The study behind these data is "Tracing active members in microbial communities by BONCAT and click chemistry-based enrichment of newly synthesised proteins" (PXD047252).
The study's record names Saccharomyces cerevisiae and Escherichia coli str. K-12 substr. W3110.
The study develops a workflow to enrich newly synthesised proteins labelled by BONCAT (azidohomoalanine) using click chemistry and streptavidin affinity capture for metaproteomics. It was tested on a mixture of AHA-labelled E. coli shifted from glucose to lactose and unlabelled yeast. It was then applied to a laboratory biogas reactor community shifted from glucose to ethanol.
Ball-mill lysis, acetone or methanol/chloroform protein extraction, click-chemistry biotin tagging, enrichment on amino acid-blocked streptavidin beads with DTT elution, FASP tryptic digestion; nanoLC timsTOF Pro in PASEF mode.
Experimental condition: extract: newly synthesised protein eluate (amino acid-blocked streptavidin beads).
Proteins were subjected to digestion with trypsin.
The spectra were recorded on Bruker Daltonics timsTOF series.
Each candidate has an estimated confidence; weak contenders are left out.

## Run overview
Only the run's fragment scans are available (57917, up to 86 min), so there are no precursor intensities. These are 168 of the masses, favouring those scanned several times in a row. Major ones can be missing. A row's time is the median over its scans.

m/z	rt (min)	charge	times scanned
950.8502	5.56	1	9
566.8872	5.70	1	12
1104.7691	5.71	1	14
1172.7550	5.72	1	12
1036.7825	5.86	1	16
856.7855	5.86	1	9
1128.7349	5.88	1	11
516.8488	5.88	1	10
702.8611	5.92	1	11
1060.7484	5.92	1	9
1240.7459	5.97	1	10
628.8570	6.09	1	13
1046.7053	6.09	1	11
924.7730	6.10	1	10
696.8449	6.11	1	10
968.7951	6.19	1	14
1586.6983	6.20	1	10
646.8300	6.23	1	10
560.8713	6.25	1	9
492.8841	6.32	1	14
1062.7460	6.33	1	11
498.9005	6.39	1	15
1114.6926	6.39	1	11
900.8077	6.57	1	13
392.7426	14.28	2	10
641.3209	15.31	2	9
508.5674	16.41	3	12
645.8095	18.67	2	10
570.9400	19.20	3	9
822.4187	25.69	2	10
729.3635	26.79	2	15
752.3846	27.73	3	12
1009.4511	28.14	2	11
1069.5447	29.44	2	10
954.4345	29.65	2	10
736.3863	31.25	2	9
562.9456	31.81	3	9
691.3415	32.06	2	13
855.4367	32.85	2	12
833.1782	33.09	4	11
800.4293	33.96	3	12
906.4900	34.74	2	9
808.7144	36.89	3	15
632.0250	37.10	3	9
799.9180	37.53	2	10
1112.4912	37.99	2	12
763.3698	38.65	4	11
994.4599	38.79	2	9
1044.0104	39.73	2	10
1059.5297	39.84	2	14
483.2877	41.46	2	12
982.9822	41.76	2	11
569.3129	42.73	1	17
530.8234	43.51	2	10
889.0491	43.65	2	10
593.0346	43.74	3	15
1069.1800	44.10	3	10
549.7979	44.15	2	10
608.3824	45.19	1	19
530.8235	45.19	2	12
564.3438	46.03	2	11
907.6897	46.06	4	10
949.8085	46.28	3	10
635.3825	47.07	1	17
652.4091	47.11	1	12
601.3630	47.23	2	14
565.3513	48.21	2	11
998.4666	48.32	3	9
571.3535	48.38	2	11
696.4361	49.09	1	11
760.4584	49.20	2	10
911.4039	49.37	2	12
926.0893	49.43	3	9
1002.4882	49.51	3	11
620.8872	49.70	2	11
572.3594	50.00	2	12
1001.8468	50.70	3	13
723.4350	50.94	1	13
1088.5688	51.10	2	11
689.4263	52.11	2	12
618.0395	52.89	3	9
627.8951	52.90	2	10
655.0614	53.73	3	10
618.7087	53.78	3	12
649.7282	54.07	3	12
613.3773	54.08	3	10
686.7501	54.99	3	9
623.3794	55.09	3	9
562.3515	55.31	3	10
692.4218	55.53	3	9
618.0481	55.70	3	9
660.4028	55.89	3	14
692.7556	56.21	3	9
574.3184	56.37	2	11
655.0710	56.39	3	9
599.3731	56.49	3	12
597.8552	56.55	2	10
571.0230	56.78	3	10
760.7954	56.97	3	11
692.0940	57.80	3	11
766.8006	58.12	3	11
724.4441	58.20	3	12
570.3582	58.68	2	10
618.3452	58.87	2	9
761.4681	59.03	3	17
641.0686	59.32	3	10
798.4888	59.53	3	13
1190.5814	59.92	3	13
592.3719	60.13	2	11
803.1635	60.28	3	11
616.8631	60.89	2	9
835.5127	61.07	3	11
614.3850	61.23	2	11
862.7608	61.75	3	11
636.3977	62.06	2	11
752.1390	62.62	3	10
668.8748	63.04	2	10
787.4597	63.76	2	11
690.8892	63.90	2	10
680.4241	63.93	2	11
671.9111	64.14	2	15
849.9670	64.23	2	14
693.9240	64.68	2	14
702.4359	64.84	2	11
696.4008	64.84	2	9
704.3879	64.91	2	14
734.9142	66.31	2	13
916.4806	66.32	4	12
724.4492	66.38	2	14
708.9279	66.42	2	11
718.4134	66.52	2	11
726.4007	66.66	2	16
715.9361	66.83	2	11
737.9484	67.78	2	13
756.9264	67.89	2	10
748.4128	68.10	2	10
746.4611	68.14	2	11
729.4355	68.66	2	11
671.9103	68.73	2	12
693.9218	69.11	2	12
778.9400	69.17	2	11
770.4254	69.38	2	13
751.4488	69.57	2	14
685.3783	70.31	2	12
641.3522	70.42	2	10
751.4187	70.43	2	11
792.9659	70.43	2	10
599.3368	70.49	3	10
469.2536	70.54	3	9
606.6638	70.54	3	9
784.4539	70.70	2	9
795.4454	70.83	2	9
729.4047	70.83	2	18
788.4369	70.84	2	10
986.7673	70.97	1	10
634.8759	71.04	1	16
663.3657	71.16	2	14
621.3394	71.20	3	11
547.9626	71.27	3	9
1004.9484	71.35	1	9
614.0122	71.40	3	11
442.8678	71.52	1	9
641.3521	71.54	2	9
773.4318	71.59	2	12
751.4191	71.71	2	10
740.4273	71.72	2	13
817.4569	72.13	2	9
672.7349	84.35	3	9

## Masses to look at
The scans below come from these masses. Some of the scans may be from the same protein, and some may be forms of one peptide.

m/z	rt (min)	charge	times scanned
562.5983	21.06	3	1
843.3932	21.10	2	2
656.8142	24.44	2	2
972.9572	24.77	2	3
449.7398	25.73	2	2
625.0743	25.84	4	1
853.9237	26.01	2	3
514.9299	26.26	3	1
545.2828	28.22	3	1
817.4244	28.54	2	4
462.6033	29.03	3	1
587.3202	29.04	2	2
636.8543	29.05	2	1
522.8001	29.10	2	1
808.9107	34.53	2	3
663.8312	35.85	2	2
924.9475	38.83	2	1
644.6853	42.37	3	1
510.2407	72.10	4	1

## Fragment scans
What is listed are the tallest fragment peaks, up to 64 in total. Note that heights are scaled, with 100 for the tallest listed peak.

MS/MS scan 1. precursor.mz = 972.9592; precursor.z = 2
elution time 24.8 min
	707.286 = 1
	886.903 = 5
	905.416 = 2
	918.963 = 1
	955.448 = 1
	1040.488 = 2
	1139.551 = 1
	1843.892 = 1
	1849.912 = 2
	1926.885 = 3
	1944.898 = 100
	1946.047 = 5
Fragment assignments:
1040.49 → y9
1139.55 → y10
886.90 → y17²⁺
1843.89 → y18
707.29 → b8
905.42 → b10
1944.90 → precursor
Candidate sequences:
1. TASDSSGTVVDESGFTKEK [fairly high, 90%]
Protein: NADP-specific glutamate dehydrogenase (gdhA, P00370)

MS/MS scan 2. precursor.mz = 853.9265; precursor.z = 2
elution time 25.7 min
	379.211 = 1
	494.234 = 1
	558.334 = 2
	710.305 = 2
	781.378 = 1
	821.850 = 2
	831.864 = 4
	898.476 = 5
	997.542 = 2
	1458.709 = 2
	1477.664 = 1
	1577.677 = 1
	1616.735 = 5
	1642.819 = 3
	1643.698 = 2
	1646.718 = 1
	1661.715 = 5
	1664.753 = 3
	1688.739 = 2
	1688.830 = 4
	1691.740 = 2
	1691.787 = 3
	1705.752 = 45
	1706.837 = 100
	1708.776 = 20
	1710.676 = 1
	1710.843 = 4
Fragment assignments:
558.33 → y6
898.48 → y10
997.54 → y11
379.21 → b4
494.23 → b5
710.31 → b7
1706.84 → precursor
Candidate sequences:
1. HLGADTDVPAGDIGVGGR [fairly high, 90%]
Protein: NADP-specific glutamate dehydrogenase (gdhA, P00370)

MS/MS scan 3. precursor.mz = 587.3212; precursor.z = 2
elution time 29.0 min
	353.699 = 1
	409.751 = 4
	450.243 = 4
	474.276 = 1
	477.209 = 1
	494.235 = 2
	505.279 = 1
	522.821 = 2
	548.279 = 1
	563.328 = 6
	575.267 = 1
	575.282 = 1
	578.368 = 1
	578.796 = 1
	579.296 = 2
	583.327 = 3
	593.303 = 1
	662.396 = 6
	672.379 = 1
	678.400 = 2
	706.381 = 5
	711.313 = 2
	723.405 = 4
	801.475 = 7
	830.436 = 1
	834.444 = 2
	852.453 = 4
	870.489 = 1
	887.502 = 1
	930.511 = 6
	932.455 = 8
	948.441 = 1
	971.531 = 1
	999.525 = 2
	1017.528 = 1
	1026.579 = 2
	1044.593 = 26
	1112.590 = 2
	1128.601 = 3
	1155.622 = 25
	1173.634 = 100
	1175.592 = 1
Fragment assignments:
450.24 → y3
563.33 → y4
662.40 → y5
409.75 → y6²⁺
474.28 → y7²⁺
1044.59 → y8
852.45 → b7
999.53 → b8
801.48 → y6-NH3
930.51 → y7-NH3
1026.58 → y8-H2O
494.24 → b4-H2O
593.30 → b5-H2O
706.38 → b6-H2O
353.70 → b6-H2O²⁺
834.44 → b7-H2O
971.53 → a8
1173.63 → precursor
Candidate sequences:
1. EPERVIQFR [high, 99%]
Protein: NADP-specific glutamate dehydrogenase (gdhA, P00370)

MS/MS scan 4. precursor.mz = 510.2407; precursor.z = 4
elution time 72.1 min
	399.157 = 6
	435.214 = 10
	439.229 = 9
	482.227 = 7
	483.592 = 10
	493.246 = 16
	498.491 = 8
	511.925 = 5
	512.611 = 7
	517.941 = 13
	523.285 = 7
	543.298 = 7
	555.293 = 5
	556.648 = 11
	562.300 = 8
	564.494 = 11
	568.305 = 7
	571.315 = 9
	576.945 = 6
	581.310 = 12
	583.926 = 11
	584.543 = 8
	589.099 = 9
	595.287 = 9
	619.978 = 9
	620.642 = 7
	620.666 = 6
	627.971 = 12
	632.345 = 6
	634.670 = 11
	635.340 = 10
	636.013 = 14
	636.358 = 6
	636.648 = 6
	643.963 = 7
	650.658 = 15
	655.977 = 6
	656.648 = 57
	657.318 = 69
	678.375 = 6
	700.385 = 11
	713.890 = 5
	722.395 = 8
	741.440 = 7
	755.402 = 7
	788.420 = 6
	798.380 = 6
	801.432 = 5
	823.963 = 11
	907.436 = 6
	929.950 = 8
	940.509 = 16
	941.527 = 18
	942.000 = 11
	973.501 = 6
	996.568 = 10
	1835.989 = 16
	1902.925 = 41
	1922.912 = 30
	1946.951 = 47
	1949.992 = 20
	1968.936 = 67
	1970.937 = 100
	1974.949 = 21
Fragment assignments: none made
Candidate sequences: not identified

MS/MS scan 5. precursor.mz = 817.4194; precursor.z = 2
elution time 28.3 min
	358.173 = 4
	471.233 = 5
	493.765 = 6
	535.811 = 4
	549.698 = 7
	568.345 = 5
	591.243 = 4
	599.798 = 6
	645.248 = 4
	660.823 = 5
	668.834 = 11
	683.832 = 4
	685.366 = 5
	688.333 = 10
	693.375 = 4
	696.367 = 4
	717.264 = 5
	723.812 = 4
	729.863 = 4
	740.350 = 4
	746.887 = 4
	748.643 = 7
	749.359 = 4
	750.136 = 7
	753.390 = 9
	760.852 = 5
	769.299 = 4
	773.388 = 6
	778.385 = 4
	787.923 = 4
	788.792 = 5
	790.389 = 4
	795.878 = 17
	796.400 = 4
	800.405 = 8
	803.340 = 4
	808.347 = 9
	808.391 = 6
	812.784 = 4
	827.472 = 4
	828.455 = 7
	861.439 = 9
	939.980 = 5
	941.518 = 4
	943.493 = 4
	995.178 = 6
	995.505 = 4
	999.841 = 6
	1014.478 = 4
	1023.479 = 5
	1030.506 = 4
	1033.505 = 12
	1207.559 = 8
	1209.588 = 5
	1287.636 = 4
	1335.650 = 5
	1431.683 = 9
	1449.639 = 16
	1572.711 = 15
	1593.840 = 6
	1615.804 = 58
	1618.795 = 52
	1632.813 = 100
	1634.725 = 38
Fragment assignments:
861.44 → y7
1207.56 → y10
1335.65 → y11
753.39 → y13²⁺
773.39 → b7
808.39 → precursor-H2O²⁺
Candidate sequences:
1. QGLKVSC[Carbamidomethyl]PEEIAFR [fairly high, 90%]
Protein: Glucose-1-phosphate thymidylyltransferase 1 (rfbA, P37744)

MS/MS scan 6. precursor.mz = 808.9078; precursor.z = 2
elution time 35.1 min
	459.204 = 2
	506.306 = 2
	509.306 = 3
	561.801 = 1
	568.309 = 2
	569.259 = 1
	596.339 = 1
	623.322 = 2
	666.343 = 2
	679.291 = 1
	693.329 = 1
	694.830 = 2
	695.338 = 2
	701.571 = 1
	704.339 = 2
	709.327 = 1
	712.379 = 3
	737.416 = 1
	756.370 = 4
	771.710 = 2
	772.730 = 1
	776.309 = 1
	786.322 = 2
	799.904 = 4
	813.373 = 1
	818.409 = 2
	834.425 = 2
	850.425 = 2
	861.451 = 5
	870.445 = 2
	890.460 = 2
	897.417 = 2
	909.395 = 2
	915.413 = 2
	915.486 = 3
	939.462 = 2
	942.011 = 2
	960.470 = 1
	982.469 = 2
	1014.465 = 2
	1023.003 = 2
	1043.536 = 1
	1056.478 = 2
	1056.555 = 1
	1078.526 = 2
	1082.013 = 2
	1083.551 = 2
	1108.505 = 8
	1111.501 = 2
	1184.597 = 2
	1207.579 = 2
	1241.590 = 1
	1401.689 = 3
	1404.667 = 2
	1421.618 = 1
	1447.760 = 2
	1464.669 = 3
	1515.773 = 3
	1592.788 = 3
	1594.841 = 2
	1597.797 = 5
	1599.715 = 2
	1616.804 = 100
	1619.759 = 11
Compared with scan 5, this peptide measures about 17.02 Da lighter. Shared peaks include that scan's y7 and y10. Shifted by that mass: that scan's b7 to 756.37.
Fragment assignments:
506.31 → y4
861.45 → y7
1108.51 → y9
1207.58 → y10
509.31 → b5
596.34 → b6
756.37 → b7
982.47 → b9
1111.50 → b10
799.90 → precursor-H2O²⁺
1616.80 → precursor
Candidate sequences:
1. [Gln->pyro-Glu]-QGLKVSC[Carbamidomethyl]PEEIAFR [fairly high, 90%]
Protein: Glucose-1-phosphate thymidylyltransferase 1 (rfbA, P37744)

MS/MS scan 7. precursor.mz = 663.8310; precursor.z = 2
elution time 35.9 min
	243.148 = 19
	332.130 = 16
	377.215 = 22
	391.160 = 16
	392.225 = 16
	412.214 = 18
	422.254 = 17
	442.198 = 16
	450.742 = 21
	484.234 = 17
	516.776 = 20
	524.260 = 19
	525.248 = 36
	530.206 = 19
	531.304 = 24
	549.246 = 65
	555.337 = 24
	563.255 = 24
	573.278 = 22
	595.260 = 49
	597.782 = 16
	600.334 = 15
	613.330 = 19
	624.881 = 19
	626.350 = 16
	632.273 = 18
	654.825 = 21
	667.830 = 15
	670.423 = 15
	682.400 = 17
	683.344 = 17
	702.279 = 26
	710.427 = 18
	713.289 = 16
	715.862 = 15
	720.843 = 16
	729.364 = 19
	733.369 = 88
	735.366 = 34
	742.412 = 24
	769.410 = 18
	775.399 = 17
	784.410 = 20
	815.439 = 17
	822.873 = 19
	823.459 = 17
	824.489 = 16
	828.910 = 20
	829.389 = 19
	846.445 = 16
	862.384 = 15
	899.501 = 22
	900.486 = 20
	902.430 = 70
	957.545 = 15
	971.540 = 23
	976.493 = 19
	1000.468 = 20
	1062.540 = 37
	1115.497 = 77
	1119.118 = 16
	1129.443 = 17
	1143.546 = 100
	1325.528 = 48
Fragment assignments: none made
Candidate sequences: not identified

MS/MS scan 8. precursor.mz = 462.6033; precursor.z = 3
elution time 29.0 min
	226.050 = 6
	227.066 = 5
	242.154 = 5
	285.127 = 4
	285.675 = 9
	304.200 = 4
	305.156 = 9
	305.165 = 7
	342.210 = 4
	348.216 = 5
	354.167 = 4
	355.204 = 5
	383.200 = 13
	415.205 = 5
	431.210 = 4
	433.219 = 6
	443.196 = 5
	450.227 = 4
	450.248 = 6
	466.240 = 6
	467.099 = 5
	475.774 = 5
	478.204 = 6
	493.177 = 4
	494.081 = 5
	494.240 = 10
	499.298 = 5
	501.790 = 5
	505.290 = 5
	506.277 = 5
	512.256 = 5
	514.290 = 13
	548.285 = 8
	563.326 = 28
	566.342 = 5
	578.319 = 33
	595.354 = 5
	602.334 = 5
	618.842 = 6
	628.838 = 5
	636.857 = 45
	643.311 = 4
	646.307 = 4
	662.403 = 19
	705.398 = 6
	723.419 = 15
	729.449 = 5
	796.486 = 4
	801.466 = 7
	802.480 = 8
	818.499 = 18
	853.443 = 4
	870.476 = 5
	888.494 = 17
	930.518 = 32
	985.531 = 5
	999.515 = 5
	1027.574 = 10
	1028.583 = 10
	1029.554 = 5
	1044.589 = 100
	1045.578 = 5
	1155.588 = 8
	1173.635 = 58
Compared with scan 3, the neutral mass is about 212.16 Da heavier. Shared peaks include that scan's y3, y4, y5 and y8.
Fragment assignments:
450.25 → y3
563.33 → y4
662.40 → y5
818.50 → y6
1044.59 → y8
1173.64 → y9
636.86 → y10²⁺
305.17 → y2-NH3
433.22 → y3-NH3
801.47 → y6-NH3
930.52 → y7-NH3
1027.57 → y8-NH3
514.29 → y8-NH3²⁺
578.32 → y9-H2O²⁺
595.35 → internal-PERVI
723.42 → internal-PERVIQ
1028.58 → y8-NH3 M+1
Candidate sequences:
1. LVEPERVIQFR [high, 99%]
Protein: NADP-specific glutamate dehydrogenase (gdhA, P00370)

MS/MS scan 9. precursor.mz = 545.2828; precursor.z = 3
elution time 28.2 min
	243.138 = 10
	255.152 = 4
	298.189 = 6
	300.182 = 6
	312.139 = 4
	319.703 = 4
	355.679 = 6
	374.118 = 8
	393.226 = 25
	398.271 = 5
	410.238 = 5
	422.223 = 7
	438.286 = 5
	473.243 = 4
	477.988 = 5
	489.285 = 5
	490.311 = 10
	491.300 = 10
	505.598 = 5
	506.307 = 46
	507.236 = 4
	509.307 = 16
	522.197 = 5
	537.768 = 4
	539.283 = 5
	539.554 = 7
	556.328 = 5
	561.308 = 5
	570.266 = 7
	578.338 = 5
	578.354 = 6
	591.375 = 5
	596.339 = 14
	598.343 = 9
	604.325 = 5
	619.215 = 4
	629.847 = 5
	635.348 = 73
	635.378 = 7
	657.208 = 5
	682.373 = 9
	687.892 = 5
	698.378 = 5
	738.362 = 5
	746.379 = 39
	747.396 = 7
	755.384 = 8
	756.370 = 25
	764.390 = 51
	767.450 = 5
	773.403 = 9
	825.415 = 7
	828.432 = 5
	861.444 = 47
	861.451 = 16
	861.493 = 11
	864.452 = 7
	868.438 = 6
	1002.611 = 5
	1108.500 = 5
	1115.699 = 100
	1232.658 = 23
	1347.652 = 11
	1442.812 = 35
Against scan 6, the neutral mass is about 17.03 Da heavier. The peaks in common include that scan's y4, y7 and y9. Moved by the same mass: scan 6's b7 to 773.40.
Fragment assignments:
393.23 → y3
506.31 → y4
635.35 → y5
764.39 → y6
861.44 → y7
1108.50 → y9
773.40 → b7
489.29 → y4-NH3
746.38 → y6-H2O
422.22 → y7-H2O²⁺
410.24 → b4-NH3
509.31 → b5-NH3
596.34 → b6-NH3
755.38 → b7-H2O
756.37 → b7-NH3
539.28 → precursor-H2O³⁺
Candidate sequences:
1. QGLKVSC[Carbamidomethyl]PEEIAFR [fairly high, 90%]
Protein: Glucose-1-phosphate thymidylyltransferase 1 (rfbA, P37744)

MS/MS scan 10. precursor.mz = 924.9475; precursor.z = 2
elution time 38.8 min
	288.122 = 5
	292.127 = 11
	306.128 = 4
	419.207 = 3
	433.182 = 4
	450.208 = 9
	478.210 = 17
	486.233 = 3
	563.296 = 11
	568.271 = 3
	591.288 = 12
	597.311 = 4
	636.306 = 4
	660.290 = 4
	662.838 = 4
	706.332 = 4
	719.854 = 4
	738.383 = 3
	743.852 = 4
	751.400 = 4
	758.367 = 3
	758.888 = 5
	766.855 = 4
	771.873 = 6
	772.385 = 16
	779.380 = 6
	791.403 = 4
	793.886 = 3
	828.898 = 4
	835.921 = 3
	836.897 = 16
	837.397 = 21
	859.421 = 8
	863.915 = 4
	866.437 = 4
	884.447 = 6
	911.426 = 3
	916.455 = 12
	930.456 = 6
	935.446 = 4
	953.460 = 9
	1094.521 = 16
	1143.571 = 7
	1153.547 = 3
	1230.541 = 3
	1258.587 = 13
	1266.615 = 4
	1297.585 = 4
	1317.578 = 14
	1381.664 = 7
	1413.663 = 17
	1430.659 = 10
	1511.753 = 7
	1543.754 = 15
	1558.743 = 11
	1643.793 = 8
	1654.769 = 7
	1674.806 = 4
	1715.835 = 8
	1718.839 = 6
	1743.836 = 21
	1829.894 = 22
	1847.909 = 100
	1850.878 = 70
Fragment assignments:
306.13 → y3
419.21 → y4
884.45 → y8
1143.57 → y11
1258.59 → y12
779.38 → y14²⁺
292.13 → b3
478.21 → b4
591.29 → b5
706.33 → b6
1230.54 → b11
1317.58 → b12
1430.66 → b13
1543.75 → b14
772.39 → b14²⁺
836.90 → b15²⁺
1743.84 → b16
288.12 → y3-H2O
866.44 → y8-H2O
1413.66 → b13-NH3
1654.77 → b15-H2O
863.92 → b16-NH3²⁺
563.30 → a5
1715.84 → a16
486.23 → internal-AWLD
837.40 → b15²⁺ M+1
Candidate sequences:
1. GYAWLDTGTHQSLIEAS [fairly high, 90%]
Protein: Glucose-1-phosphate thymidylyltransferase 1 (rfbA, P37744)

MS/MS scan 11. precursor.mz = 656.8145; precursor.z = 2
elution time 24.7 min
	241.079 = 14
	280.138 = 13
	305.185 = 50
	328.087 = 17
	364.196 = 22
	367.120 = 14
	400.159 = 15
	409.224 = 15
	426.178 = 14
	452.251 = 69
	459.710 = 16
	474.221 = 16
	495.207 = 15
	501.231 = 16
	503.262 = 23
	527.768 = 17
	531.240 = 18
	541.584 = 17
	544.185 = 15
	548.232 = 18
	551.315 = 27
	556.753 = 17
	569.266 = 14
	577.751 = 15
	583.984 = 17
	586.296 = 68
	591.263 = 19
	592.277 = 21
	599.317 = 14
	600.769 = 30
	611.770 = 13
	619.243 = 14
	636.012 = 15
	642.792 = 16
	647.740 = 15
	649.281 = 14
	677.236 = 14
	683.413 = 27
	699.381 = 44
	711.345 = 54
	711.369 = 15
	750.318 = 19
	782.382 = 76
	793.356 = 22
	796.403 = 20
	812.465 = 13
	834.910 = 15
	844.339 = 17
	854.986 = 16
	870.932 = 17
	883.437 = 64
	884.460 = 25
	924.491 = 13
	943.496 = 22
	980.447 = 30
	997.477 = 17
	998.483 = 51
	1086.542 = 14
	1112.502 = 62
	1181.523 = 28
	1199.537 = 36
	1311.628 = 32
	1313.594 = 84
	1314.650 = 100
Fragment assignments:
305.19 → y3
452.25 → y4
551.32 → y5
711.35 → y6
782.38 → y7
883.44 → y8
997.48 → y9
1112.50 → y10
556.75 → y10²⁺
1199.54 → y11
531.24 → b5
980.45 → y9-NH3
548.23 → y10-NH3²⁺
1181.52 → y11-H2O
591.26 → y11-H2O²⁺
844.34 → b8-NH3
Candidate sequences:
1. LSN[Deamidated]NTAC[Carbamidomethyl]VFTGK [high, 98%]
Protein: NADP-specific glutamate dehydrogenase (gdhA, P00370)

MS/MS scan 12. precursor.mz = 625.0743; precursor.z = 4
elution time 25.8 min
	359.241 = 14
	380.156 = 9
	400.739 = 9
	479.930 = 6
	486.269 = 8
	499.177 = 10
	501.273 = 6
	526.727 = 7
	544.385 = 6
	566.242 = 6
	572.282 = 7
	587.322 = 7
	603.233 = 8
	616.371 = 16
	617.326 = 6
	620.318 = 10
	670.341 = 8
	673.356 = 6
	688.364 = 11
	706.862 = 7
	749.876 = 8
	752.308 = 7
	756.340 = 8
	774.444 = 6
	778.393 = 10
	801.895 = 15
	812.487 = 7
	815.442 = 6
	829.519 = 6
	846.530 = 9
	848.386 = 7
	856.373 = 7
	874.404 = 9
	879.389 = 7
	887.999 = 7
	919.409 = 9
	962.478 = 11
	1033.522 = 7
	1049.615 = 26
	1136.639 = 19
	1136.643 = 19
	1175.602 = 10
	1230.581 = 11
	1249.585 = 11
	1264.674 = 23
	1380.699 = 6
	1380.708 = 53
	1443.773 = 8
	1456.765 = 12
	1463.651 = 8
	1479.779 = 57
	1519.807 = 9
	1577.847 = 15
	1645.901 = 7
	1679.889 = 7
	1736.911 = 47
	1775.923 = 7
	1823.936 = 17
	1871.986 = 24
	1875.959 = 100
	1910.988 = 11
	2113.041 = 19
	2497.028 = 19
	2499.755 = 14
Fragment assignments:
359.24 → y3
616.37 → y5
1049.62 → y9
1136.64 → y10
1380.71 → y12
1479.78 → y13
1679.89 → y15
1736.91 → y16
1823.94 → y17
1910.99 → y18
2113.04 → y20
Candidate sequences:
1. VITASDSSGTVVDESGFTKEKLAR [fairly high, 90%]
Protein: NADP-specific glutamate dehydrogenase (gdhA, P00370)

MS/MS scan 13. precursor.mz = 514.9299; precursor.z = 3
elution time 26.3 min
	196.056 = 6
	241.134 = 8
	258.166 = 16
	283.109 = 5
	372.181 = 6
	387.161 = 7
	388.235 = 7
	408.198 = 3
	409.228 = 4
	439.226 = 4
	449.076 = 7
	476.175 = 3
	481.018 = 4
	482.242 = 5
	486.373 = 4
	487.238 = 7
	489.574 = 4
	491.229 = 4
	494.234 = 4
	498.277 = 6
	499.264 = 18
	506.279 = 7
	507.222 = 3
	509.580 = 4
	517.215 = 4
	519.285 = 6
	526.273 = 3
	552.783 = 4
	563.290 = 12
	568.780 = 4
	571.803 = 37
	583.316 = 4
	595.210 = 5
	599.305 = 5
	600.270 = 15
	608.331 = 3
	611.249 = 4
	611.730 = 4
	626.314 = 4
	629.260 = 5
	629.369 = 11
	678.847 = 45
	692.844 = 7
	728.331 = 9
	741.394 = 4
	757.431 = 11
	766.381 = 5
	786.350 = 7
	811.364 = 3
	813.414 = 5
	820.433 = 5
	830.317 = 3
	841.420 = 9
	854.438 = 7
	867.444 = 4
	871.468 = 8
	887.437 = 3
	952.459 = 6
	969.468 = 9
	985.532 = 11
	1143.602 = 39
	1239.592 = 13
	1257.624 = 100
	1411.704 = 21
Fragment assignments:
388.24 → y3
629.37 → y5
757.43 → y6
871.47 → y7
571.80 → y9²⁺
1257.62 → y10
678.85 → y11²⁺
786.35 → b6
498.28 → y4-H2O
499.26 → y4-NH3
854.44 → y7-NH3
563.29 → y9-NH3²⁺
387.16 → internal-DDR
Candidate sequences:
1. WVDDRNQIQVNR [high, 99%]
Protein: NADP-specific glutamate dehydrogenase (gdhA, P00370)

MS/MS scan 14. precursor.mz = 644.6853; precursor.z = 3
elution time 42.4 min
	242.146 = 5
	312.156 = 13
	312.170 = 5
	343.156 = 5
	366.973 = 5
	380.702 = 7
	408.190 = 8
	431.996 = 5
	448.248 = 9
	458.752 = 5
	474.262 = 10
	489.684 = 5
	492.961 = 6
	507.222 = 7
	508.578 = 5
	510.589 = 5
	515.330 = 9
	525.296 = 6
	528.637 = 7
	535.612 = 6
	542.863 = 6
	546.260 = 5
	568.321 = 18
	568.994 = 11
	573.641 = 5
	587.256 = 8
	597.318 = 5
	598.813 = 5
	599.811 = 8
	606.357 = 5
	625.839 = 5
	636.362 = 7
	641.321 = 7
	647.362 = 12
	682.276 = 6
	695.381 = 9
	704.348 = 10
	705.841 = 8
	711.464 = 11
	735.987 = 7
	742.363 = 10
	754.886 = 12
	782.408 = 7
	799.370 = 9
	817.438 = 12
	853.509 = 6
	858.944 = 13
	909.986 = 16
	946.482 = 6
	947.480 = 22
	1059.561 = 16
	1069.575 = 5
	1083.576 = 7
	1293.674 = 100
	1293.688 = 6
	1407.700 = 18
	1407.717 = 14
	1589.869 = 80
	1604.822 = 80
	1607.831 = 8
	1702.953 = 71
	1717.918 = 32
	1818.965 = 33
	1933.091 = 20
Fragment assignments:
474.26 → y4
704.35 → y6
817.44 → y7
946.48 → y8
1059.56 → y9
598.81 → y10²⁺
1293.67 → y11
1604.82 → y14
535.61 → y14³⁺
1717.92 → y15
1818.97 → y16
909.99 → y16²⁺
312.16 → internal-PVD
Candidate sequences:
1. ITLPVDPHLEITEIADR [high, 99%]
Protein: 3-octaprenyl-4-hydroxybenzoate carboxy-lyase (ubiD, P58194)

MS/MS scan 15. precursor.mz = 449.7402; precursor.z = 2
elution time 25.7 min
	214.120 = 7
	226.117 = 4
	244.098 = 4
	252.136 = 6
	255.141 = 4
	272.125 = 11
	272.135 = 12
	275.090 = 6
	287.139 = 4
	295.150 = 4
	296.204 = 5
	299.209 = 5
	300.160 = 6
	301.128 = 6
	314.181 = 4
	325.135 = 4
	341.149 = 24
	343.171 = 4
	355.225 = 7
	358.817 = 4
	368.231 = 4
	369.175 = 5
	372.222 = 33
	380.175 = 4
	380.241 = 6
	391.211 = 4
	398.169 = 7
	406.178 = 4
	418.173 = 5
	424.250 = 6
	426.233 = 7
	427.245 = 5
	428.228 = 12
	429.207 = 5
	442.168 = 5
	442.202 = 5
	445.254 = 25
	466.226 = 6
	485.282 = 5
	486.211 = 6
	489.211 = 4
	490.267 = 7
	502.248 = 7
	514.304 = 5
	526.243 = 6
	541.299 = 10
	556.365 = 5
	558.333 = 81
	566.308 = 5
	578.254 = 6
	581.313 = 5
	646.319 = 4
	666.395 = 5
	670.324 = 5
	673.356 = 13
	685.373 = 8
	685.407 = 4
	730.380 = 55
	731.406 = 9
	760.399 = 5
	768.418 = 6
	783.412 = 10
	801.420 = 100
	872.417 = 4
Fragment assignments:
445.25 → y5
558.33 → y6
673.36 → y7
730.38 → y8
801.42 → y9
226.12 → b3
341.15 → b4
272.14 → y3-NH3
428.23 → y5-NH3
541.30 → y6-NH3
783.41 → y9-H2O
214.12 → internal-GVG
Candidate sequences:
1. PAGDIGVGGR [high, 99%]
Protein: NADP-specific glutamate dehydrogenase (gdhA, P00370) (or a close relative)

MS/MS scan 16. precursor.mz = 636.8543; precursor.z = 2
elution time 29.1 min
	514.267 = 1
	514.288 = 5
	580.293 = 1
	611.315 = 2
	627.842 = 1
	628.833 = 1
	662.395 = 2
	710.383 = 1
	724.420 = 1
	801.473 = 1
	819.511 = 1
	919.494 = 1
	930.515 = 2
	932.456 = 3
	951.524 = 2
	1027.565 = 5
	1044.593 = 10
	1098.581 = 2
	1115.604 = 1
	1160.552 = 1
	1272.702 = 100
Relative to scan 3, this peptide measures about 99.07 Da heavier. The peaks in common include scan 3's y5 and y8. Shifted by that mass: that scan's b7 to 951.52 (b8 here), b8 to 1098.58 (b9 here).
Fragment assignments:
662.40 → y5
1044.59 → y8
611.32 → b5
710.38 → b6
951.52 → b8
1098.58 → b9
801.47 → y6-NH3
930.52 → y7-NH3
1027.57 → y8-NH3
514.29 → y8-NH3²⁺
627.84 → precursor-H2O²⁺
1272.70 → precursor
Candidate sequences:
1. VEPERVIQFR [high, 99%]
Protein: NADP-specific glutamate dehydrogenase (gdhA, P00370)

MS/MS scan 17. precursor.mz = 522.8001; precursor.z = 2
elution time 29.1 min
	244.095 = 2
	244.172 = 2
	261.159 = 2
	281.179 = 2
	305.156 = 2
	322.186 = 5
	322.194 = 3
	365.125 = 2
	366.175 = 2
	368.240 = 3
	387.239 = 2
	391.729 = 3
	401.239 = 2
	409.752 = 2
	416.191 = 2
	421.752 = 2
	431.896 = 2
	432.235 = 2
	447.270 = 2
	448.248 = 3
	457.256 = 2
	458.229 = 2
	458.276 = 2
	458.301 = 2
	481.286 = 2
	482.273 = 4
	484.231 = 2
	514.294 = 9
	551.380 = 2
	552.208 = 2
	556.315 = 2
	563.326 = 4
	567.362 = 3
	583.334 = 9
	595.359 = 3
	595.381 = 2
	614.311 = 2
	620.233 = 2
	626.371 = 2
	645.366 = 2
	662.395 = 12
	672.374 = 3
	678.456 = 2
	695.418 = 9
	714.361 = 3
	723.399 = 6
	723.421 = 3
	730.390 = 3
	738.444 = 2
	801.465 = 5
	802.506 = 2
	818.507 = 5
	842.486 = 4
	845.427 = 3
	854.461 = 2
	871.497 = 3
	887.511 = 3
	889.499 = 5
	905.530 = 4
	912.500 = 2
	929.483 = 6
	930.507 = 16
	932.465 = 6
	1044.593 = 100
Against scan 3, the neutral mass is about 129.04 Da lighter. Shared peaks include scan 3's y4, y5 and y6²⁺. Moved by the same mass: that scan's b7 to 723.42 (b6 here).
Fragment assignments:
322.19 → y2
563.33 → y4
662.40 → y5
818.51 → y6
409.75 → y6²⁺
482.27 → b4
595.36 → b5
723.42 → b6
305.16 → y2-NH3
432.24 → y3-H2O
645.37 → y5-NH3
801.47 → y6-NH3
401.24 → y6-NH3²⁺
930.51 → y7-NH3
366.18 → b3-NH3
567.36 → a5
695.42 → a6
514.29 → precursor-NH3²⁺
1044.59 → precursor
Candidate sequences:
1. PERVIQFR [high, 98%]
Protein: NADP-specific glutamate dehydrogenase (gdhA, P00370)

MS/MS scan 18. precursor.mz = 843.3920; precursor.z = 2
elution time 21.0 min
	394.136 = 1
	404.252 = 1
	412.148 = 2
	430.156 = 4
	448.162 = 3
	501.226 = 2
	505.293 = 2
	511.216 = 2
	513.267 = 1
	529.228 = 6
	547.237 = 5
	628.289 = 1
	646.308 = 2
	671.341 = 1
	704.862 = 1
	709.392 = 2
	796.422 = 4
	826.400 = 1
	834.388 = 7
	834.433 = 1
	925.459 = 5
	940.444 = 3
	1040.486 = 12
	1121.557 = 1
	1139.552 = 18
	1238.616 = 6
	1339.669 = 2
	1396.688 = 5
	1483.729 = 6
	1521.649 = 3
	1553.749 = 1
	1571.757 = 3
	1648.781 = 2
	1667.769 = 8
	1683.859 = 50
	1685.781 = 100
Relative to scan 1, this peptide measures about 259.13 Da lighter. Shared peaks include that scan's y9 and y10. Shifted by that mass: that scan's b8 to 448.16 (b5 here).
Fragment assignments:
404.25 → y3
505.29 → y4
709.39 → y6
796.42 → y7
925.46 → y8
1040.49 → y9
1139.55 → y10
1238.62 → y11
1339.67 → y12
1396.69 → y13
1483.73 → y14
448.16 → b5
547.24 → b6
646.31 → b7
1121.56 → y10-H2O
1553.75 → y15-NH3
430.16 → b5-H2O
529.23 → b6-H2O
628.29 → b7-H2O
1521.65 → b15-H2O
834.39 → precursor-H2O²⁺
1685.78 → precursor
Candidate sequences:
1. DSSGTVVDESGFTKEK [high, 99%]
Protein: NADP-specific glutamate dehydrogenase (gdhA, P00370)

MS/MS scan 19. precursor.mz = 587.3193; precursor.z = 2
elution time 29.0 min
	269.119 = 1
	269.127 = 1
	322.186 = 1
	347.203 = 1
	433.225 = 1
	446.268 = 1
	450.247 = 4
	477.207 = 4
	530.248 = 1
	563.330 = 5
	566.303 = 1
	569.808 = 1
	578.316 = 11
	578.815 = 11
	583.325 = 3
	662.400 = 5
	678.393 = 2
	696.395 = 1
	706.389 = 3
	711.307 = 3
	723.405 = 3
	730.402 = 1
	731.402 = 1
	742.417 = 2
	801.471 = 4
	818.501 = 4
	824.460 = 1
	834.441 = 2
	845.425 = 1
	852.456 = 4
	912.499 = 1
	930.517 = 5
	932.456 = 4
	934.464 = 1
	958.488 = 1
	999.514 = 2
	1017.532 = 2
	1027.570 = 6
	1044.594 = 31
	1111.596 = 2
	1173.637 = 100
Same precursor as scan 3 and at about the same time. Shared peaks include that scan's b7, b8, y3, y4, y5 and y8.
Fragment assignments:
322.19 → y2
450.25 → y3
563.33 → y4
662.40 → y5
818.50 → y6
1044.59 → y8
852.46 → b7
999.51 → b8
433.23 → y3-NH3
801.47 → y6-NH3
930.52 → y7-NH3
1027.57 → y8-NH3
706.39 → b6-H2O
834.44 → b7-H2O
824.46 → a7
578.32 → precursor-H2O²⁺
578.82 → precursor-NH3²⁺
1173.64 → precursor
Candidate sequences:
1. EPERVIQFR [high, 99%]
Protein: NADP-specific glutamate dehydrogenase (gdhA, P00370)

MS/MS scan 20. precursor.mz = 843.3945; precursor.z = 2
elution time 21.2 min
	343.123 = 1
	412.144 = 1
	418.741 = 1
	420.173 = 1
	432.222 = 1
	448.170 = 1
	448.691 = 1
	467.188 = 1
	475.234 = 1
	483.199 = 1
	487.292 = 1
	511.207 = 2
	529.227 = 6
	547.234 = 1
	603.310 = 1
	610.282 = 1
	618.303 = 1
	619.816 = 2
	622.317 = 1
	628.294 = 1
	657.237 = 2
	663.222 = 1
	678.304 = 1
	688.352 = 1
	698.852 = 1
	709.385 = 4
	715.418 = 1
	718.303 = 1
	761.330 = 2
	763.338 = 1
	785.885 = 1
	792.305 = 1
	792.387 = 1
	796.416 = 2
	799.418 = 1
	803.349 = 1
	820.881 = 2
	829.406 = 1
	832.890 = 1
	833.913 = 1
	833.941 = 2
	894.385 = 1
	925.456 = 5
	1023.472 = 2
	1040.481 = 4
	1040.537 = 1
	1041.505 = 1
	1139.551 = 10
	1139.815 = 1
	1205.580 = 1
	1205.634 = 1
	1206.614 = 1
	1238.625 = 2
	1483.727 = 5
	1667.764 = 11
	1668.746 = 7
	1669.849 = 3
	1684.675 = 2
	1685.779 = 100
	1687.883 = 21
The same precursor as scan 18 and at about the same time. Recurring here: that scan's b6, y6, y7, y8, y9, y10, y11 and y14.
Fragment assignments:
709.39 → y6
796.42 → y7
925.46 → y8
1040.48 → y9
1139.55 → y10
1238.63 → y11
619.82 → y11²⁺
698.85 → y13²⁺
1483.73 → y14
785.89 → y15²⁺
448.17 → b5
547.23 → b6
761.33 → b8
487.29 → y4-H2O
1023.47 → y9-NH3
529.23 → b6-H2O
628.29 → b7-H2O
420.17 → a5
1685.78 → precursor
Candidate sequences:
1. DSSGTVVDESGFTKEK [high, 99%]
Protein: NADP-specific glutamate dehydrogenase (gdhA, P00370)

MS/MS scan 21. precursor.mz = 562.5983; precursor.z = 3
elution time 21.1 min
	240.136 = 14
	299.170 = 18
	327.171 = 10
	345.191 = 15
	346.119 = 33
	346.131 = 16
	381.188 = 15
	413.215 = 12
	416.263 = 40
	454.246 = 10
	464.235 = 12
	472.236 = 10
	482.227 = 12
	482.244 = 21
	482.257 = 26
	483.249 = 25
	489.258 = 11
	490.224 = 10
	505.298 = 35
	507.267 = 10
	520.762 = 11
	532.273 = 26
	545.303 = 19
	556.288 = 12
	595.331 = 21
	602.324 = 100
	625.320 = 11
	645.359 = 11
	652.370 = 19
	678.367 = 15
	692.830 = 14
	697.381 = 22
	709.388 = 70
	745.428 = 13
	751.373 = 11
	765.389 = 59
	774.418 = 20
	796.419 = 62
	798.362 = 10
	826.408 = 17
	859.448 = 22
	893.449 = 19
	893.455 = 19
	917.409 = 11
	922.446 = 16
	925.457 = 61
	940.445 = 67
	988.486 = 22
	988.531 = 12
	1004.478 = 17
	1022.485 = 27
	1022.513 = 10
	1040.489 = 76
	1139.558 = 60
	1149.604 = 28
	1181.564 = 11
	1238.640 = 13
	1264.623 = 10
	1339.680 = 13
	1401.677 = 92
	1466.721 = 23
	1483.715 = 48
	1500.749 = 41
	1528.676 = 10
Same neutral mass as scan 20, in a different charge state and at about the same time. Shared peaks include that scan's y6, y7, y8, y9, y10, y11 and y14.
Fragment assignments:
505.30 → y4
652.37 → y5
709.39 → y6
796.42 → y7
925.46 → y8
1040.49 → y9
1139.56 → y10
1238.64 → y11
1339.68 → y12
1483.72 → y14
1022.49 → y9-H2O
1466.72 → y14-NH3
Candidate sequences:
1. DSSGTVVDESGFTKEK [high, 99%]
Protein: NADP-specific glutamate dehydrogenase (gdhA, P00370)

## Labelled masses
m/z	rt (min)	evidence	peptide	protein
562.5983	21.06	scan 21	DSSGTVVDESGFTKEK	gdhA
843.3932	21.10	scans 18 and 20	DSSGTVVDESGFTKEK	gdhA
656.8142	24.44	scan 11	LSN[Deamidated]NTAC[Carbamidomethyl]VFTGK	gdhA
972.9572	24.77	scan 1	TASDSSGTVVDESGFTKEK	gdhA
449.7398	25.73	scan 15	PAGDIGVGGR	gdhA (or a close relative)
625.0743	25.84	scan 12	VITASDSSGTVVDESGFTKEKLAR	gdhA
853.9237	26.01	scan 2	HLGADTDVPAGDIGVGGR	gdhA
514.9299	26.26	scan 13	WVDDRNQIQVNR	gdhA
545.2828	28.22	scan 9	QGLKVSC[Carbamidomethyl]PEEIAFR	rfbA
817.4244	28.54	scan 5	QGLKVSC[Carbamidomethyl]PEEIAFR	rfbA
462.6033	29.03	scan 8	LVEPERVIQFR	gdhA
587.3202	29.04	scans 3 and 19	EPERVIQFR	gdhA
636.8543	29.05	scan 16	VEPERVIQFR	gdhA
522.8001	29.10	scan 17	PERVIQFR	gdhA
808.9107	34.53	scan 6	[Gln->pyro-Glu]-QGLKVSC[Carbamidomethyl]PEEIAFR	rfbA
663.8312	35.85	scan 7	unknown	-
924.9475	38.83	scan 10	GYAWLDTGTHQSLIEAS	rfbA
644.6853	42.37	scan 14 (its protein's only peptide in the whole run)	ITLPVDPHLEITEIADR	ubiD (rests on one peptide)
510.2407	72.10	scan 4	unknown	-

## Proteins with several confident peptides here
- Scans 1, 2, 3, 8, 11, 12, 13, 15, 16, 17, 18, 19, 20 and 21: 11 peptides of NADP-specific glutamate dehydrogenase (gdhA, P00370). These scans cover residues 54-64, 67-78, 157-174, 186-197 and 258-281 of its 447 residues. 1 of the peptides could also come from a close relative.
- Scans 5, 6, 9 and 10: 2 peptides of Glucose-1-phosphate thymidylyltransferase 1 (rfbA, P37744). These scans cover residues 221-237 and 247-260 of its 293 residues.